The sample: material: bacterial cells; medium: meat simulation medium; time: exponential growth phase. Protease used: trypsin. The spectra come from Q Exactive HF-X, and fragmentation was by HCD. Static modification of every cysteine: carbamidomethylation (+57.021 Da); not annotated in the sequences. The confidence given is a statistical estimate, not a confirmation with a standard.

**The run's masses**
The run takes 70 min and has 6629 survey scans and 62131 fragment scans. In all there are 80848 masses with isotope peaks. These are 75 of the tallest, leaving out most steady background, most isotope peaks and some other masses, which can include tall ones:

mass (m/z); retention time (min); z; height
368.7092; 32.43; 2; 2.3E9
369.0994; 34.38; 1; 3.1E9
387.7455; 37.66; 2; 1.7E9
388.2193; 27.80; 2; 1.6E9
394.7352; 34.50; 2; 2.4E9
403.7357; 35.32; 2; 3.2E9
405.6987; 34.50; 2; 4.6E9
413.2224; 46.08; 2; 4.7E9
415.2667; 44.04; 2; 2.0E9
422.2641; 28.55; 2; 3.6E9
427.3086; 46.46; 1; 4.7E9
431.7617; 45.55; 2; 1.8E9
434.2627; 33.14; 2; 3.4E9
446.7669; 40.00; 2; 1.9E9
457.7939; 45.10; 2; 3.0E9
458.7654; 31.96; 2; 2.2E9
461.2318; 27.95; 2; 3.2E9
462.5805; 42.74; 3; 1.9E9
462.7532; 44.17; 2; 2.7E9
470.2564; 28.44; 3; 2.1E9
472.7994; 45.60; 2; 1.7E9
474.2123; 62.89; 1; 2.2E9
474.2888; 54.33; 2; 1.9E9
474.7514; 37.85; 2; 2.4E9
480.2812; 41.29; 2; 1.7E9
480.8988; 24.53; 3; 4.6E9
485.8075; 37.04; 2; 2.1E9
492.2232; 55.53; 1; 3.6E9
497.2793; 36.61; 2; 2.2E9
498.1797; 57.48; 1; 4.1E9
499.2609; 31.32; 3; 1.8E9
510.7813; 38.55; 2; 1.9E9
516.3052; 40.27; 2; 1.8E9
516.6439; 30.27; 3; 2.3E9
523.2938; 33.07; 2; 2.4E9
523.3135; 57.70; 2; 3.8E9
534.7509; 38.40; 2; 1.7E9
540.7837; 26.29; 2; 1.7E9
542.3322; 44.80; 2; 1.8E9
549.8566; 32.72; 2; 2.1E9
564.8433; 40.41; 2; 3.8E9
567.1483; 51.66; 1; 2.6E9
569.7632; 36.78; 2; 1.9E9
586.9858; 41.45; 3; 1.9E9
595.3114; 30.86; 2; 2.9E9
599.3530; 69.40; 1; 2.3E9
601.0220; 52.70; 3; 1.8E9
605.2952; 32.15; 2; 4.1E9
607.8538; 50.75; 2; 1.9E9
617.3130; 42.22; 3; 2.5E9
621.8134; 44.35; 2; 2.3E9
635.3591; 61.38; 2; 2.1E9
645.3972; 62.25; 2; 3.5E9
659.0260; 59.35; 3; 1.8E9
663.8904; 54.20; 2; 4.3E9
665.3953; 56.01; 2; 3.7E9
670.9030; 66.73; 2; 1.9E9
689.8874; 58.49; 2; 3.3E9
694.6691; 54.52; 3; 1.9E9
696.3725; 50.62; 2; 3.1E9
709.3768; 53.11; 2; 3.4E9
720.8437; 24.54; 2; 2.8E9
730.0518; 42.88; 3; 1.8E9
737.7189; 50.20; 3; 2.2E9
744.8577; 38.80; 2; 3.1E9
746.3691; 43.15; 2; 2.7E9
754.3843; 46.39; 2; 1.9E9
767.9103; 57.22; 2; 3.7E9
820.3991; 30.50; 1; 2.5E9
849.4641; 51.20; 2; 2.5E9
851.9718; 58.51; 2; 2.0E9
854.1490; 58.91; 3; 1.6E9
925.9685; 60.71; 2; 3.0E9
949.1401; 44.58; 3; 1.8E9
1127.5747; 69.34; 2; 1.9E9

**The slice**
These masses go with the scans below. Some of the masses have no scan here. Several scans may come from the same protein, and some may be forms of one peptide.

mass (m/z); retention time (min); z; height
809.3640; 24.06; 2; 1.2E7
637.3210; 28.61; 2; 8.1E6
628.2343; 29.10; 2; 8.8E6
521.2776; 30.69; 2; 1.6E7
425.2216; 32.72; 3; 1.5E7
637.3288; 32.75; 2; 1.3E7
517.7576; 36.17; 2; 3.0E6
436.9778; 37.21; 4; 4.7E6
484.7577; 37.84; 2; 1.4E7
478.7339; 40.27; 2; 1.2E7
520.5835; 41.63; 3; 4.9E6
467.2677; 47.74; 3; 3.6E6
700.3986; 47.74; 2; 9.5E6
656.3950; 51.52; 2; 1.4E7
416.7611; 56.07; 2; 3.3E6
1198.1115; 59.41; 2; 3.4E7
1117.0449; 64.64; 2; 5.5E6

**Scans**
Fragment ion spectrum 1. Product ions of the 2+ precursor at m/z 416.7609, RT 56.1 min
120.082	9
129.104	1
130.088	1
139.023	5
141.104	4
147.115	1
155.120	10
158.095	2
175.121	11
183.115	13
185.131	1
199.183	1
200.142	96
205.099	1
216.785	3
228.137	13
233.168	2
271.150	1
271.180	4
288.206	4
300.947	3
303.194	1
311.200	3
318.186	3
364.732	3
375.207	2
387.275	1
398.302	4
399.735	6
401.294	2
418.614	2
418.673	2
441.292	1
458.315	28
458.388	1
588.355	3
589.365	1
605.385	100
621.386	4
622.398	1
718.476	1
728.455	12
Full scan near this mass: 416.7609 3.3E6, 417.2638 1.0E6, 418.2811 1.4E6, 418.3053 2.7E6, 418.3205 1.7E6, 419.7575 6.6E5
Fragment ions:
- 175.121: y1 +R
- 288.206: y2 +L
- 401.294: y3 +I
- 458.315: y4 +G
- 605.385: y5 +F
- 303.194: y5^2
- 718.476: y6 +I
- 228.137: b2 +NI
- 375.207: b3 +F
- 158.095: y1-17
- 271.180: y2-17
- 441.292: y4-17
- 588.355: y5-17
- 200.142: a2
- 205.099: internal FG
- 318.186: internal IFG
- 120.082: immonium F
Ranked matches:
1. NIFGILR (high, 98%)
Source protein: 5-bromo-4-chloroindolyl phosphate hydrolysis family protein (RAK27_16025, A0AAW9JTI7)

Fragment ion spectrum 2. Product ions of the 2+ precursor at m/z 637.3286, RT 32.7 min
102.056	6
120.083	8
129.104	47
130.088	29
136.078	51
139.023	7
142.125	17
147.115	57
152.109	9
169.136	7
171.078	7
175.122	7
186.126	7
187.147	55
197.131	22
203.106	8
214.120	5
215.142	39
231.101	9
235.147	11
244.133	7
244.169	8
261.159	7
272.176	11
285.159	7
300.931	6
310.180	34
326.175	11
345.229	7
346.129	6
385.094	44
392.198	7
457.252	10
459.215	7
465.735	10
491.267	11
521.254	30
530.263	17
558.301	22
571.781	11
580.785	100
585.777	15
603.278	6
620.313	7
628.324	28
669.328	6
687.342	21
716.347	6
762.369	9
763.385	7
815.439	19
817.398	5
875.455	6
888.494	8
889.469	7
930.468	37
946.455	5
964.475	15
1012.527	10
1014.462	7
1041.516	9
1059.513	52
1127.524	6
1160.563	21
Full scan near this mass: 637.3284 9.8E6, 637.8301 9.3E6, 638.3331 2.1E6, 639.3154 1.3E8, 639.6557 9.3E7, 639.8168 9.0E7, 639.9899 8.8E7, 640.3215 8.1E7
Fragment ions:
- 147.115: y1 +K
- 310.180: y2 +Y
- 457.252: y3 +F
- 558.301: y4 +T
- 687.342: y5 +E
- 815.439: y6 +K
- 930.468: y7 +D
- 465.735: y7^2
- 1059.513: y8 +E
- 530.263: y8^2
- 1160.563: y9 +T
- 580.785: y9^2
- 215.142: b2 +LT
- 459.215: b4 +ED
- 716.347: b6 +KE
- 817.398: b7 +T
- 964.475: b8 +F
- 129.104: y1-18
- 130.088: y1-17
- 669.328: y5-18
- 521.254: y8-18^2
- 571.781: y9-18^2
- 197.131: b2-18
- 326.175: b3-18
- 946.455: b8-18
- 187.147: a2
- 628.324: precursor-18^2
- 203.106: internal TE-28
- 231.101: internal TE
- 244.133: internal DK
- 346.129: internal TED
- 102.056: immonium E
- 120.083: immonium F
- 136.078: immonium Y
Ranked matches:
1. LTEDKETFYK (high, 99%)
Source protein: 5-bromo-4-chloroindolyl phosphate hydrolysis family protein (RAK27_16025, A0AAW9JTI7)

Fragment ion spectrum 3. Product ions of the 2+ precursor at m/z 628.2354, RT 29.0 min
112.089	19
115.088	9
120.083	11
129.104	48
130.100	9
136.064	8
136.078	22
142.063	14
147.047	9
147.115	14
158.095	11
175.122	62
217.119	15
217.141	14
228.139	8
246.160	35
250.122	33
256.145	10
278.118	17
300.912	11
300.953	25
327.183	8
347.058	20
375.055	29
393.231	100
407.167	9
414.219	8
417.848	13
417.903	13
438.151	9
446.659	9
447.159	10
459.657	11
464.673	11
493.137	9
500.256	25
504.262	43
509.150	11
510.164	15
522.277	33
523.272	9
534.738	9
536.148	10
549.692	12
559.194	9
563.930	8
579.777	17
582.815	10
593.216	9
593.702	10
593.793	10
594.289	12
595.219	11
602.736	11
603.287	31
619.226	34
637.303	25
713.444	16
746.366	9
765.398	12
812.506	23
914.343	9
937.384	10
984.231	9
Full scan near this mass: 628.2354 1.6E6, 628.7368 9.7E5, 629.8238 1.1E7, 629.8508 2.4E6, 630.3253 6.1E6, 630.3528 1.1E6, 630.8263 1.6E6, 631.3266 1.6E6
Fragment ions: none made
Ranked matches: not identified

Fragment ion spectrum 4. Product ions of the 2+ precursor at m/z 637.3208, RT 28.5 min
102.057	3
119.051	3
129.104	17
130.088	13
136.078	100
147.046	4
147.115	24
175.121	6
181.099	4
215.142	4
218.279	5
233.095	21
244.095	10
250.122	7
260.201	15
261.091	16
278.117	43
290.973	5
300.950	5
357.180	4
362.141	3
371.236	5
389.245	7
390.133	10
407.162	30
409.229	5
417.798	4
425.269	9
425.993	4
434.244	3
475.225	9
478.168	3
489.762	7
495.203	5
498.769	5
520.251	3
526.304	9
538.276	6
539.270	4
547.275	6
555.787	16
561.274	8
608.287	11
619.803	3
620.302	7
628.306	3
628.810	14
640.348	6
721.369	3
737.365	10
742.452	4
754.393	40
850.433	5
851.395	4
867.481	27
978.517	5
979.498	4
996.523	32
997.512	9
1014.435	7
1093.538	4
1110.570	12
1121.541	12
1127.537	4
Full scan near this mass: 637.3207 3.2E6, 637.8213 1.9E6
Fragment ions:
- 147.115: y1 +K
- 260.201: y2 +I
- 389.245: y3 +E
- 526.304: y4 +H
- 640.348: y5 +N
- 754.393: y6 +N
- 867.481: y7 +I
- 434.244: y7^2
- 996.523: y8 +E
- 498.769: y8^2
- 1110.570: y9 +N
- 555.787: y9^2
- 278.117: b2 +YN
- 407.162: b3 +E
- 520.251: b4 +I
- 1014.435: b8
- 1127.537: b9 +I
- 129.104: y1-18
- 130.088: y1-17
- 371.236: y3-18
- 737.365: y6-17
- 978.517: y8-18
- 979.498: y8-17
- 489.762: y8-18^2
- 1093.538: y9-17
- 547.275: y9-17^2
- 261.091: b2-17
- 390.133: b3-17
- 250.122: a2
- 628.810: precursor-17^2
- 244.095: internal NE
- 357.180: internal NEI
- 495.203: internal NNHE
- 102.057: immonium E
- 136.078: immonium Y
Ranked matches:
1. YNEINNHEIK (high, 99%)
Source protein: 5-bromo-4-chloroindolyl phosphate hydrolysis family protein (RAK27_16025, A0AAW9JTI7)

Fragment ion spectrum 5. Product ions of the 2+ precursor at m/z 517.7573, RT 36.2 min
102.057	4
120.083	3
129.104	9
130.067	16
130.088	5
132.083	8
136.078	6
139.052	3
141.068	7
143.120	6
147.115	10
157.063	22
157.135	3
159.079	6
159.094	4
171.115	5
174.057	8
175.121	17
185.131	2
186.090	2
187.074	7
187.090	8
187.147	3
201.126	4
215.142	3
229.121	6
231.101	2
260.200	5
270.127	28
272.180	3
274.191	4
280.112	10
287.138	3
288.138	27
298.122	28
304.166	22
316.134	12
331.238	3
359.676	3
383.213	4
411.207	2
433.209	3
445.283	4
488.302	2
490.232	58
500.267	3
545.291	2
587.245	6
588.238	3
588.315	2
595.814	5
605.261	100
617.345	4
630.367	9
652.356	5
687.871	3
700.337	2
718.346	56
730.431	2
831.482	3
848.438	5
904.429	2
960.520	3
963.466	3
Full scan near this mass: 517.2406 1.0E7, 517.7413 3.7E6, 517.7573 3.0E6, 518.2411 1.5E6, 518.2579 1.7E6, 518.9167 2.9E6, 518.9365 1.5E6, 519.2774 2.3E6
Fragment ions: none made
Ranked matches: not identified

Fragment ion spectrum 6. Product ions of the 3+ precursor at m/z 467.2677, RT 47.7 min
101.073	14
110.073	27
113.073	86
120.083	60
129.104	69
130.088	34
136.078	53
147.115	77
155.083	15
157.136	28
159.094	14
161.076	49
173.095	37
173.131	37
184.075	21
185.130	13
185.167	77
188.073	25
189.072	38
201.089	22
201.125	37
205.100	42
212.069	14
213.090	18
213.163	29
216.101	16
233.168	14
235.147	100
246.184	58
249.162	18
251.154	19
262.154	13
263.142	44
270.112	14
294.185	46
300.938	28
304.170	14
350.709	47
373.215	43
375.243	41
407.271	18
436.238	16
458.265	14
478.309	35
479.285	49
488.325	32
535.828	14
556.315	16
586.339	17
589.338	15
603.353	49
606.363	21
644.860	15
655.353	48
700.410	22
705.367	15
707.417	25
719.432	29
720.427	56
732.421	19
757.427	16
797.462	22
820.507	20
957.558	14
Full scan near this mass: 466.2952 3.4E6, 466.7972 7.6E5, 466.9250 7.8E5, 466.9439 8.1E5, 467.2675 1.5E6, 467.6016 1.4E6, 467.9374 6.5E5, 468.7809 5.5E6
Fragment ions:
- 147.115: y1 +K
- 294.185: y2 +F
- 407.271: y3 +L
- 478.309: y4 +A
- 606.363: y5 +Q
- 707.417: y6 +T
- 820.507: y7 +L
- 957.558: y8 +H
- 479.285: y8^2
- 535.828: y9^2 +I
- 129.104: y1-18
- 130.088: y1-17
- 589.338: y5-17
- 212.069: b2-17
- 101.073: immonium Q
- 110.073: immonium H
- 120.083: immonium F
Ranked matches:
1. NNTIHLTQALFK (high, 99%)
Source protein: 5-bromo-4-chloroindolyl phosphate hydrolysis family protein (RAK27_16025, A0AAW9JTI7)
Further peaks fit a co-eluting peptide: TKDILAGPDILSR [z=3] - y2 262.154, b4 458.265, y4 488.325, y5 603.353, y6 700.410, y7 757.427

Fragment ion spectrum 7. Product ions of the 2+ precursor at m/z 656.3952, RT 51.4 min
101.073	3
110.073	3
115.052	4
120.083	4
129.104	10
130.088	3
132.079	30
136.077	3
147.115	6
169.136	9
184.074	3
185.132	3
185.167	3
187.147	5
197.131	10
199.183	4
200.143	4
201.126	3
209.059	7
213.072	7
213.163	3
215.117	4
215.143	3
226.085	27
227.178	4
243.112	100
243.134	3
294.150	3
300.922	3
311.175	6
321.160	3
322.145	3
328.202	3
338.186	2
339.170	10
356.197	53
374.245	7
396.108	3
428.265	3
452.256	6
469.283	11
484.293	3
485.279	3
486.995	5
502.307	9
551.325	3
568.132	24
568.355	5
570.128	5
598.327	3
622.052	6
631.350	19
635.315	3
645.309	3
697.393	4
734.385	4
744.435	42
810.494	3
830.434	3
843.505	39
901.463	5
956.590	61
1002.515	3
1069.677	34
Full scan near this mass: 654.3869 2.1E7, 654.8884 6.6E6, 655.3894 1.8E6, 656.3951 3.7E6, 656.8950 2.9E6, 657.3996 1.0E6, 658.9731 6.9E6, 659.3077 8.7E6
Fragment ions:
- 147.115: y1 +K
- 374.245: y3 +NL
- 502.307: y4 +Q
- 631.350: y5 +E
- 744.435: y6 +L
- 843.505: y7 +V
- 956.590: y8 +L
- 1069.677: y9 +I
- 243.112: b2 +NQ
- 356.197: b3 +I
- 469.283: b4 +L
- 568.355: b5 +V
- 129.104: y1-18
- 130.088: y1-17
- 484.293: y4-18
- 485.279: y4-17
- 226.085: b2-17
- 338.186: b3-18
- 339.170: b3-17
- 452.256: b4-17
- 551.325: b5-17
- 215.117: a2
- 328.202: a3
- 185.167: internal LV-28
- 199.183: internal IL-28
- 213.163: internal LV
- 227.178: internal IL
- 101.073: immonium Q
Ranked matches:
1. NQILVLEQNLK (high, 99%)
Source protein: 5-bromo-4-chloroindolyl phosphate hydrolysis family protein (RAK27_16025, A0AAW9JTI7)

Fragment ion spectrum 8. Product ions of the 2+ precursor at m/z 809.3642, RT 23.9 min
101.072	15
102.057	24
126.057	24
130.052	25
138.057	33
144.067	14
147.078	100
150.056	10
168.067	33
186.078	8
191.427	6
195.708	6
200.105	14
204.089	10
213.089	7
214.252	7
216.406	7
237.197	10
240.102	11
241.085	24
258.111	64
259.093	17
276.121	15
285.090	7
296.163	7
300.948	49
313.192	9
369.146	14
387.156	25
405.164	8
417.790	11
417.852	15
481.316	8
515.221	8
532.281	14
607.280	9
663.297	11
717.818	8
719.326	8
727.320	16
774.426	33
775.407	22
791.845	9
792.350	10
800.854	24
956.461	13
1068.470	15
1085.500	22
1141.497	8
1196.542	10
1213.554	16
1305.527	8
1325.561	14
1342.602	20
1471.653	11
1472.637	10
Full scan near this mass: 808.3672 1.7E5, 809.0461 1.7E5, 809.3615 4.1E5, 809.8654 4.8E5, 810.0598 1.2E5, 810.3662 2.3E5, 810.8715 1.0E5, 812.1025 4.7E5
Fragment ions:
- 147.078: y1 +Q
- 276.121: y2 +E
- 405.164: y3 +E
- 1305.527: y10
- 200.105: b2 +QA
- 313.192: b3 +I
- 956.461: b8
- 1085.500: b9 +E
- 1213.554: b10 +Q
- 607.280: b10^2
- 1342.602: b11 +E
- 1471.653: b12 +E
- 130.052: y1-17
- 258.111: y2-18
- 259.093: y2-17
- 387.156: y3-18
- 515.221: y4-18
- 1472.637: y12-17
- 296.163: b3-17
- 1068.470: b9-17
- 1196.542: b10-17
- 1325.561: b11-17
- 663.297: b11-17^2
- 727.320: b12-18^2
- 101.072: a1
- 800.854: precursor-17^2
- 102.057: immonium E
Ranked matches:
1. QAIERDNEEQEEQ (high, 99%)
Source protein: 5-bromo-4-chloroindolyl phosphate hydrolysis family protein (RAK27_16025, A0AAW9JTI7)

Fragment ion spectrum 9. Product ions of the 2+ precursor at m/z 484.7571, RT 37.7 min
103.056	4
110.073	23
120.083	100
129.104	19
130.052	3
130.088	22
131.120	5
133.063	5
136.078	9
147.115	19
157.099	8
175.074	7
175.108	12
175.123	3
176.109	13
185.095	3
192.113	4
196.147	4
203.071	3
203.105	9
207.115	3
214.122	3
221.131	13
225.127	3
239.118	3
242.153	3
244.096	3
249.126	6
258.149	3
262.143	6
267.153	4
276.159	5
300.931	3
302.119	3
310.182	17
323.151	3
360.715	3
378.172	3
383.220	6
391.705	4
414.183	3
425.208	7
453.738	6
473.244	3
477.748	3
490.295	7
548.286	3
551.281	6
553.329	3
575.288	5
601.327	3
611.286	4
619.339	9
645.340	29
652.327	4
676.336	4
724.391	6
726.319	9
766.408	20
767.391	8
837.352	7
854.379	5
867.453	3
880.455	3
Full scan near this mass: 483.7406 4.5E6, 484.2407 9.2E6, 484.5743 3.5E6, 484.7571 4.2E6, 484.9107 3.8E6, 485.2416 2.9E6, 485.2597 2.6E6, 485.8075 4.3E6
Fragment ions:
- 147.115: y1 +K
- 276.159: y2 +E
- 490.295: y4 +TL
- 619.339: y5 +E
- 766.408: y6 +F
- 867.453: y7 +T
- 203.105: b2 +TT
- 129.104: y1-18
- 130.088: y1-17
- 258.149: y2-18
- 601.327: y5-18
- 185.095: b2-18
- 175.108: a2
- 221.131: internal TF-28
- 249.126: internal TF
- 378.172: internal TFE
- 120.083: immonium F
Ranked matches:
1. TTFETLEK (high, 99%)
Source protein: 5-bromo-4-chloroindolyl phosphate hydrolysis family protein (RAK27_16025, A0AAW9JTI7)
Further peaks fit a co-eluting peptide: IQDWYDK [z=2] - b2 242.153, y2 262.143, y3 425.208, y4 611.286, y5 726.319, y6 854.379

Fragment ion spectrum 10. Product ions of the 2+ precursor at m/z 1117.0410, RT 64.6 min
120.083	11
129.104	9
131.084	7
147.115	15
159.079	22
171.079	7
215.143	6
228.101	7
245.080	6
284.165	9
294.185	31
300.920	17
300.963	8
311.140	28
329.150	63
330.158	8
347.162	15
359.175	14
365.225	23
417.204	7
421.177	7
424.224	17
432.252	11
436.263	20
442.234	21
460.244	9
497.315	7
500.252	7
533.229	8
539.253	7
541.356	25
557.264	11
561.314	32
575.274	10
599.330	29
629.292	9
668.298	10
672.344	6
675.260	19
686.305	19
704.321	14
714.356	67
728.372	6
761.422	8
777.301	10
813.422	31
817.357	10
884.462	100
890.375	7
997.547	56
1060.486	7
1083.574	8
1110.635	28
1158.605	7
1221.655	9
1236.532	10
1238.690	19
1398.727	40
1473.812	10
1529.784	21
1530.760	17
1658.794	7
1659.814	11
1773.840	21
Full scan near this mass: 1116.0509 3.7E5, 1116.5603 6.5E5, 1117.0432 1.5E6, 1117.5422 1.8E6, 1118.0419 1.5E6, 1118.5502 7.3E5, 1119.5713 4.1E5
Fragment ions:
- 147.115: y1 +K
- 294.185: y2 +F
- 365.225: y3 +A
- 436.263: y4 +A
- 599.330: y5 +Y
- 714.356: y6 +D
- 813.422: y7 +V
- 884.462: y8 +A
- 997.547: y9 +I
- 1110.635: y10 +L
- 1238.690: y11 +Q
- 1398.727: y12 +C
- 1529.784: y13 +M
- 1658.794: y14 +E
- 1773.840: y15 +D
- 159.079: b2 +SA
- 347.162: b4 +ST
- 460.244: b5 +I
- 575.274: b6 +D
- 704.321: b7 +E
- 1236.532: b11
- 129.104: y1-18
- 1221.655: y11-17
- 228.101: b3-18
- 329.150: b4-18
- 442.234: b5-18
- 557.264: b6-18
- 686.305: b7-18
- 817.357: b8-18
- 131.084: a2
- 432.252: a5
- 215.143: internal TI
- 245.080: internal DE
- 417.204: internal STID
- 421.177: internal DYAA
- 533.229: internal MCQL
- 120.083: immonium F
Ranked matches:
1. SASTIDEMCQLIAVDYAAFK (high, 99%)
Source protein: 5-bromo-4-chloroindolyl phosphate hydrolysis family protein (RAK27_16025, A0AAW9JTI7)

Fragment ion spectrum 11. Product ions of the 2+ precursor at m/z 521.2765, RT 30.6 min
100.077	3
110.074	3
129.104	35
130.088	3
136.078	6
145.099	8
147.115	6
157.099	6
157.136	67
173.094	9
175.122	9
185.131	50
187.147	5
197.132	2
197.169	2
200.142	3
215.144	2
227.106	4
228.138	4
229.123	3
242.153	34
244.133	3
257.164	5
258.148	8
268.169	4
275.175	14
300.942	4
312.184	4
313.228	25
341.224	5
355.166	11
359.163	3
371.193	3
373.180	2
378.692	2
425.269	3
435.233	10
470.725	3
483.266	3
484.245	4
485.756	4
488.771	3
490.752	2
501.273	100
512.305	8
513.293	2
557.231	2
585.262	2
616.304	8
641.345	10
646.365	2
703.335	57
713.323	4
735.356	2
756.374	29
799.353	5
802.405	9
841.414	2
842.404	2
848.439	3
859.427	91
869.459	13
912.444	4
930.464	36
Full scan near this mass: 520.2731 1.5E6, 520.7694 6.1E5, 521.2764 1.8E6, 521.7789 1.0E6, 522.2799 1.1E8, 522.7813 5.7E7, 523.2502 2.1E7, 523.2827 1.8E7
Fragment ions:
- 175.122: y1 +R
- 312.184: y2 +H
- 425.269: y3 +L
- 512.305: y4 +S
- 641.345: y5 +E
- 756.374: y6 +D
- 378.692: y6^2
- 869.459: y7 +I
- 435.233: y7^2
- 485.756: y8^2 +T
- 173.094: b2 +AT
- 268.169: b3-18
- 145.099: a2
- 110.074: immonium H
Ranked matches:
1. ATIDESLHR (fairly high, 90%)
Source protein: 5-bromo-4-chloroindolyl phosphate hydrolysis family protein (RAK27_16025, A0AAW9JTI7)

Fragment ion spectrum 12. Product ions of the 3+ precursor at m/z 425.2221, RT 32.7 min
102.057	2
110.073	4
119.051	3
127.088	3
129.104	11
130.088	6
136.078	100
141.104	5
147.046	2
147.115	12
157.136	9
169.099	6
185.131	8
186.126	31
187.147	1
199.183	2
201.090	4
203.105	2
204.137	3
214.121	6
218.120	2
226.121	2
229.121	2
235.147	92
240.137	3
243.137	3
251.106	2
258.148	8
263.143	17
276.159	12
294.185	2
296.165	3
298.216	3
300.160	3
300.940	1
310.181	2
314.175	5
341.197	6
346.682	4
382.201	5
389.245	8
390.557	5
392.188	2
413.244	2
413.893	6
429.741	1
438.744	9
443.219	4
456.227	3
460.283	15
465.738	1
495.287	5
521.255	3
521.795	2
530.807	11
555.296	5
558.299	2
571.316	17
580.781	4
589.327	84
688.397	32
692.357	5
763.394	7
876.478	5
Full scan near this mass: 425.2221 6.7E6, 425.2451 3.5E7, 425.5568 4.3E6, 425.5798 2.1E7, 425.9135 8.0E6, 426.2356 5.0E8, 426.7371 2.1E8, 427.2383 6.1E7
The same neutral mass as scan 2, in a different charge state and at about the same time. Recurring here: that scan's y1, y2, y4, y7^2 and y9^2.
Fragment ions:
- 147.115: y1 +K
- 310.181: y2 +Y
- 558.299: y4 +TF
- 465.738: y7^2 +DKE
- 580.781: y9^2 +TE
- 129.104: y1-18
- 130.088: y1-17
- 521.255: y8-18^2
- 187.147: a2
- 102.057: immonium E
- 136.078: immonium Y
Ranked matches:
1. LTEDKETFYK (fairly high, 85%)
2. IDQREDQLEK (very low, 10%)
More than one sequence is compatible with the scan.
Source protein: 5-bromo-4-chloroindolyl phosphate hydrolysis family protein (RAK27_16025, A0AAW9JTI7)
Further peaks fit a co-eluting peptide: NVAIIAHVDHGK [z=3] - y2 204.137, b2 214.121, y3 341.197, y4 456.227, y5 555.296, y6 692.357, y7 763.394, y8 876.478

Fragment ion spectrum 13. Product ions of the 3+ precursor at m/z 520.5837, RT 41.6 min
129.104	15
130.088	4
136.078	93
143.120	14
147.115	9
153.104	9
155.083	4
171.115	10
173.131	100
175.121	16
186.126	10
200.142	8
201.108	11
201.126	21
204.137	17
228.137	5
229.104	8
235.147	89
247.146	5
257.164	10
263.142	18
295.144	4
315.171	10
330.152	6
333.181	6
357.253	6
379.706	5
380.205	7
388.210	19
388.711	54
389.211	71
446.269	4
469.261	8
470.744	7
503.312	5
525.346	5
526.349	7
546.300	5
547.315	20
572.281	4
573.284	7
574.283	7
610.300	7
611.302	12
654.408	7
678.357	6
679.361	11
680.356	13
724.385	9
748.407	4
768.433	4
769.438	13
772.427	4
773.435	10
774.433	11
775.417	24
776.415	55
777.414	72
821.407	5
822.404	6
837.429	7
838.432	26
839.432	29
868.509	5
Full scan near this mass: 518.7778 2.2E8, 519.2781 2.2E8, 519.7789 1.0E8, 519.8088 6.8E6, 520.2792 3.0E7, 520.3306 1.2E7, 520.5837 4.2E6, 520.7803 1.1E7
Fragment ions: none made
Ranked matches: no peptide assigned

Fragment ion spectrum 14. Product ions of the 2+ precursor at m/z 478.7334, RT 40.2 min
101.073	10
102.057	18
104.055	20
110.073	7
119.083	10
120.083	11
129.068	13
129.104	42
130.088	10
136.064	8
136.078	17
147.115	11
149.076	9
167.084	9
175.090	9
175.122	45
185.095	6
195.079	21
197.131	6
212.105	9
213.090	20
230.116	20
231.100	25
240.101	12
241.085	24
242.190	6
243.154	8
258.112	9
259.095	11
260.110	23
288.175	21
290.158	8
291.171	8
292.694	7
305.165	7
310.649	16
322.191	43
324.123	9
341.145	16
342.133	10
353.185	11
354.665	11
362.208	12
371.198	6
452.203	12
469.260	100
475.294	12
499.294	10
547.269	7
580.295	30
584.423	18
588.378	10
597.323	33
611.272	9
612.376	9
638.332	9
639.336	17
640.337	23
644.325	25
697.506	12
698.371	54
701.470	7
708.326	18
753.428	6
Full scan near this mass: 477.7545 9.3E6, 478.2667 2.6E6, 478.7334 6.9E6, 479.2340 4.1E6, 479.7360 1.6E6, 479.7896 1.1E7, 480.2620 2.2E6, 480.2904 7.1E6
Fragment ions:
- 175.122: y1 +R
- 322.191: y2 +F
- 469.260: y3 +F
- 597.323: y4 +Q
- 698.371: y5 +T
- 259.095: b2 +EE
- 305.165: y2-17
- 580.295: y4-17
- 241.085: b2-18
- 342.133: b3-18
- 102.057: a1
- 231.100: a2
- 101.073: immonium Q
- 120.083: immonium F
Ranked matches:
1. EETQFFR (high, 99%)
Source protein: 5-bromo-4-chloroindolyl phosphate hydrolysis family protein (RAK27_16025, A0AAW9JTI7)

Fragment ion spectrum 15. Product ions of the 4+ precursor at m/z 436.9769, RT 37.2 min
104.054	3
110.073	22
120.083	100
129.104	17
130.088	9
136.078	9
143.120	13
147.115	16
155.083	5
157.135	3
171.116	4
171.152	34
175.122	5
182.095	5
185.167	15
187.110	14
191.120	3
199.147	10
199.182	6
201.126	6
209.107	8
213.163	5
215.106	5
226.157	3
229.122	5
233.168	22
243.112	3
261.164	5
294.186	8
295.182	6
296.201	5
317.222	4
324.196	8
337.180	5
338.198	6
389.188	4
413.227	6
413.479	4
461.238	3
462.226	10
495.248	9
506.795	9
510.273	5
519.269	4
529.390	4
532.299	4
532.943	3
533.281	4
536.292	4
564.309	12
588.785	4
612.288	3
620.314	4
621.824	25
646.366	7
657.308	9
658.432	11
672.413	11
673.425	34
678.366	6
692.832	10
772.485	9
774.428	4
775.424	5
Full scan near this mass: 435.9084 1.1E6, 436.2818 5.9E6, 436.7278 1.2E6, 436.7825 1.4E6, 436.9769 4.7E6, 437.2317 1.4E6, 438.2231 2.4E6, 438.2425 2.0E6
Fragment ions: none made
Ranked matches: no peptide assigned

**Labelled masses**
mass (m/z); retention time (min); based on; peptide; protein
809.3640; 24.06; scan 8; QAIERDNEEQEEQ; 5-bromo-4-chloroindolyl phosphate hydrolysis family protein (A0AAW9JTI7)
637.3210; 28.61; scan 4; YNEINNHEIK; 5-bromo-4-chloroindolyl phosphate hydrolysis family protein (A0AAW9JTI7)
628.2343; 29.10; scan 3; unknown; -
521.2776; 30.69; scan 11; ATIDESLHR; 5-bromo-4-chloroindolyl phosphate hydrolysis family protein (A0AAW9JTI7)
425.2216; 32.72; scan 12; LTEDKETFYK; 5-bromo-4-chloroindolyl phosphate hydrolysis family protein (A0AAW9JTI7)
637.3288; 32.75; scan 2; LTEDKETFYK; 5-bromo-4-chloroindolyl phosphate hydrolysis family protein (A0AAW9JTI7)
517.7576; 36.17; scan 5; unknown; -
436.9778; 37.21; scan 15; unknown; -
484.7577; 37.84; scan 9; TTFETLEK; 5-bromo-4-chloroindolyl phosphate hydrolysis family protein (A0AAW9JTI7)
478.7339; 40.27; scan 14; EETQFFR; 5-bromo-4-chloroindolyl phosphate hydrolysis family protein (A0AAW9JTI7)
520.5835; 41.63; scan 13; unknown; -
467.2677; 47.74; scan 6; NNTIHLTQALFK; 5-bromo-4-chloroindolyl phosphate hydrolysis family protein (A0AAW9JTI7)
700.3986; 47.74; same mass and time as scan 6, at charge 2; NNTIHLTQALFK; 5-bromo-4-chloroindolyl phosphate hydrolysis family protein (A0AAW9JTI7)
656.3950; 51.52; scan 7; NQILVLEQNLK; 5-bromo-4-chloroindolyl phosphate hydrolysis family protein (A0AAW9JTI7)
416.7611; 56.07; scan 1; NIFGILR; 5-bromo-4-chloroindolyl phosphate hydrolysis family protein (A0AAW9JTI7)
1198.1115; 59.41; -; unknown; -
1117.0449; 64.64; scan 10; SASTIDEMCQLIAVDYAAFK; 5-bromo-4-chloroindolyl phosphate hydrolysis family protein (A0AAW9JTI7)

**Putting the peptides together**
- Scans 1, 2, 4, 6, 7, 8, 9, 10, 11, 12 and 14: 10 peptides of 5-bromo-4-chloroindolyl phosphate hydrolysis family protein (RAK27_16025, A0AAW9JTI7). These scans cover residues 7-13, 67-85, 92-98, 106-116, 128-139, 169-178, 181-208 and 224-236 of its 236 residues.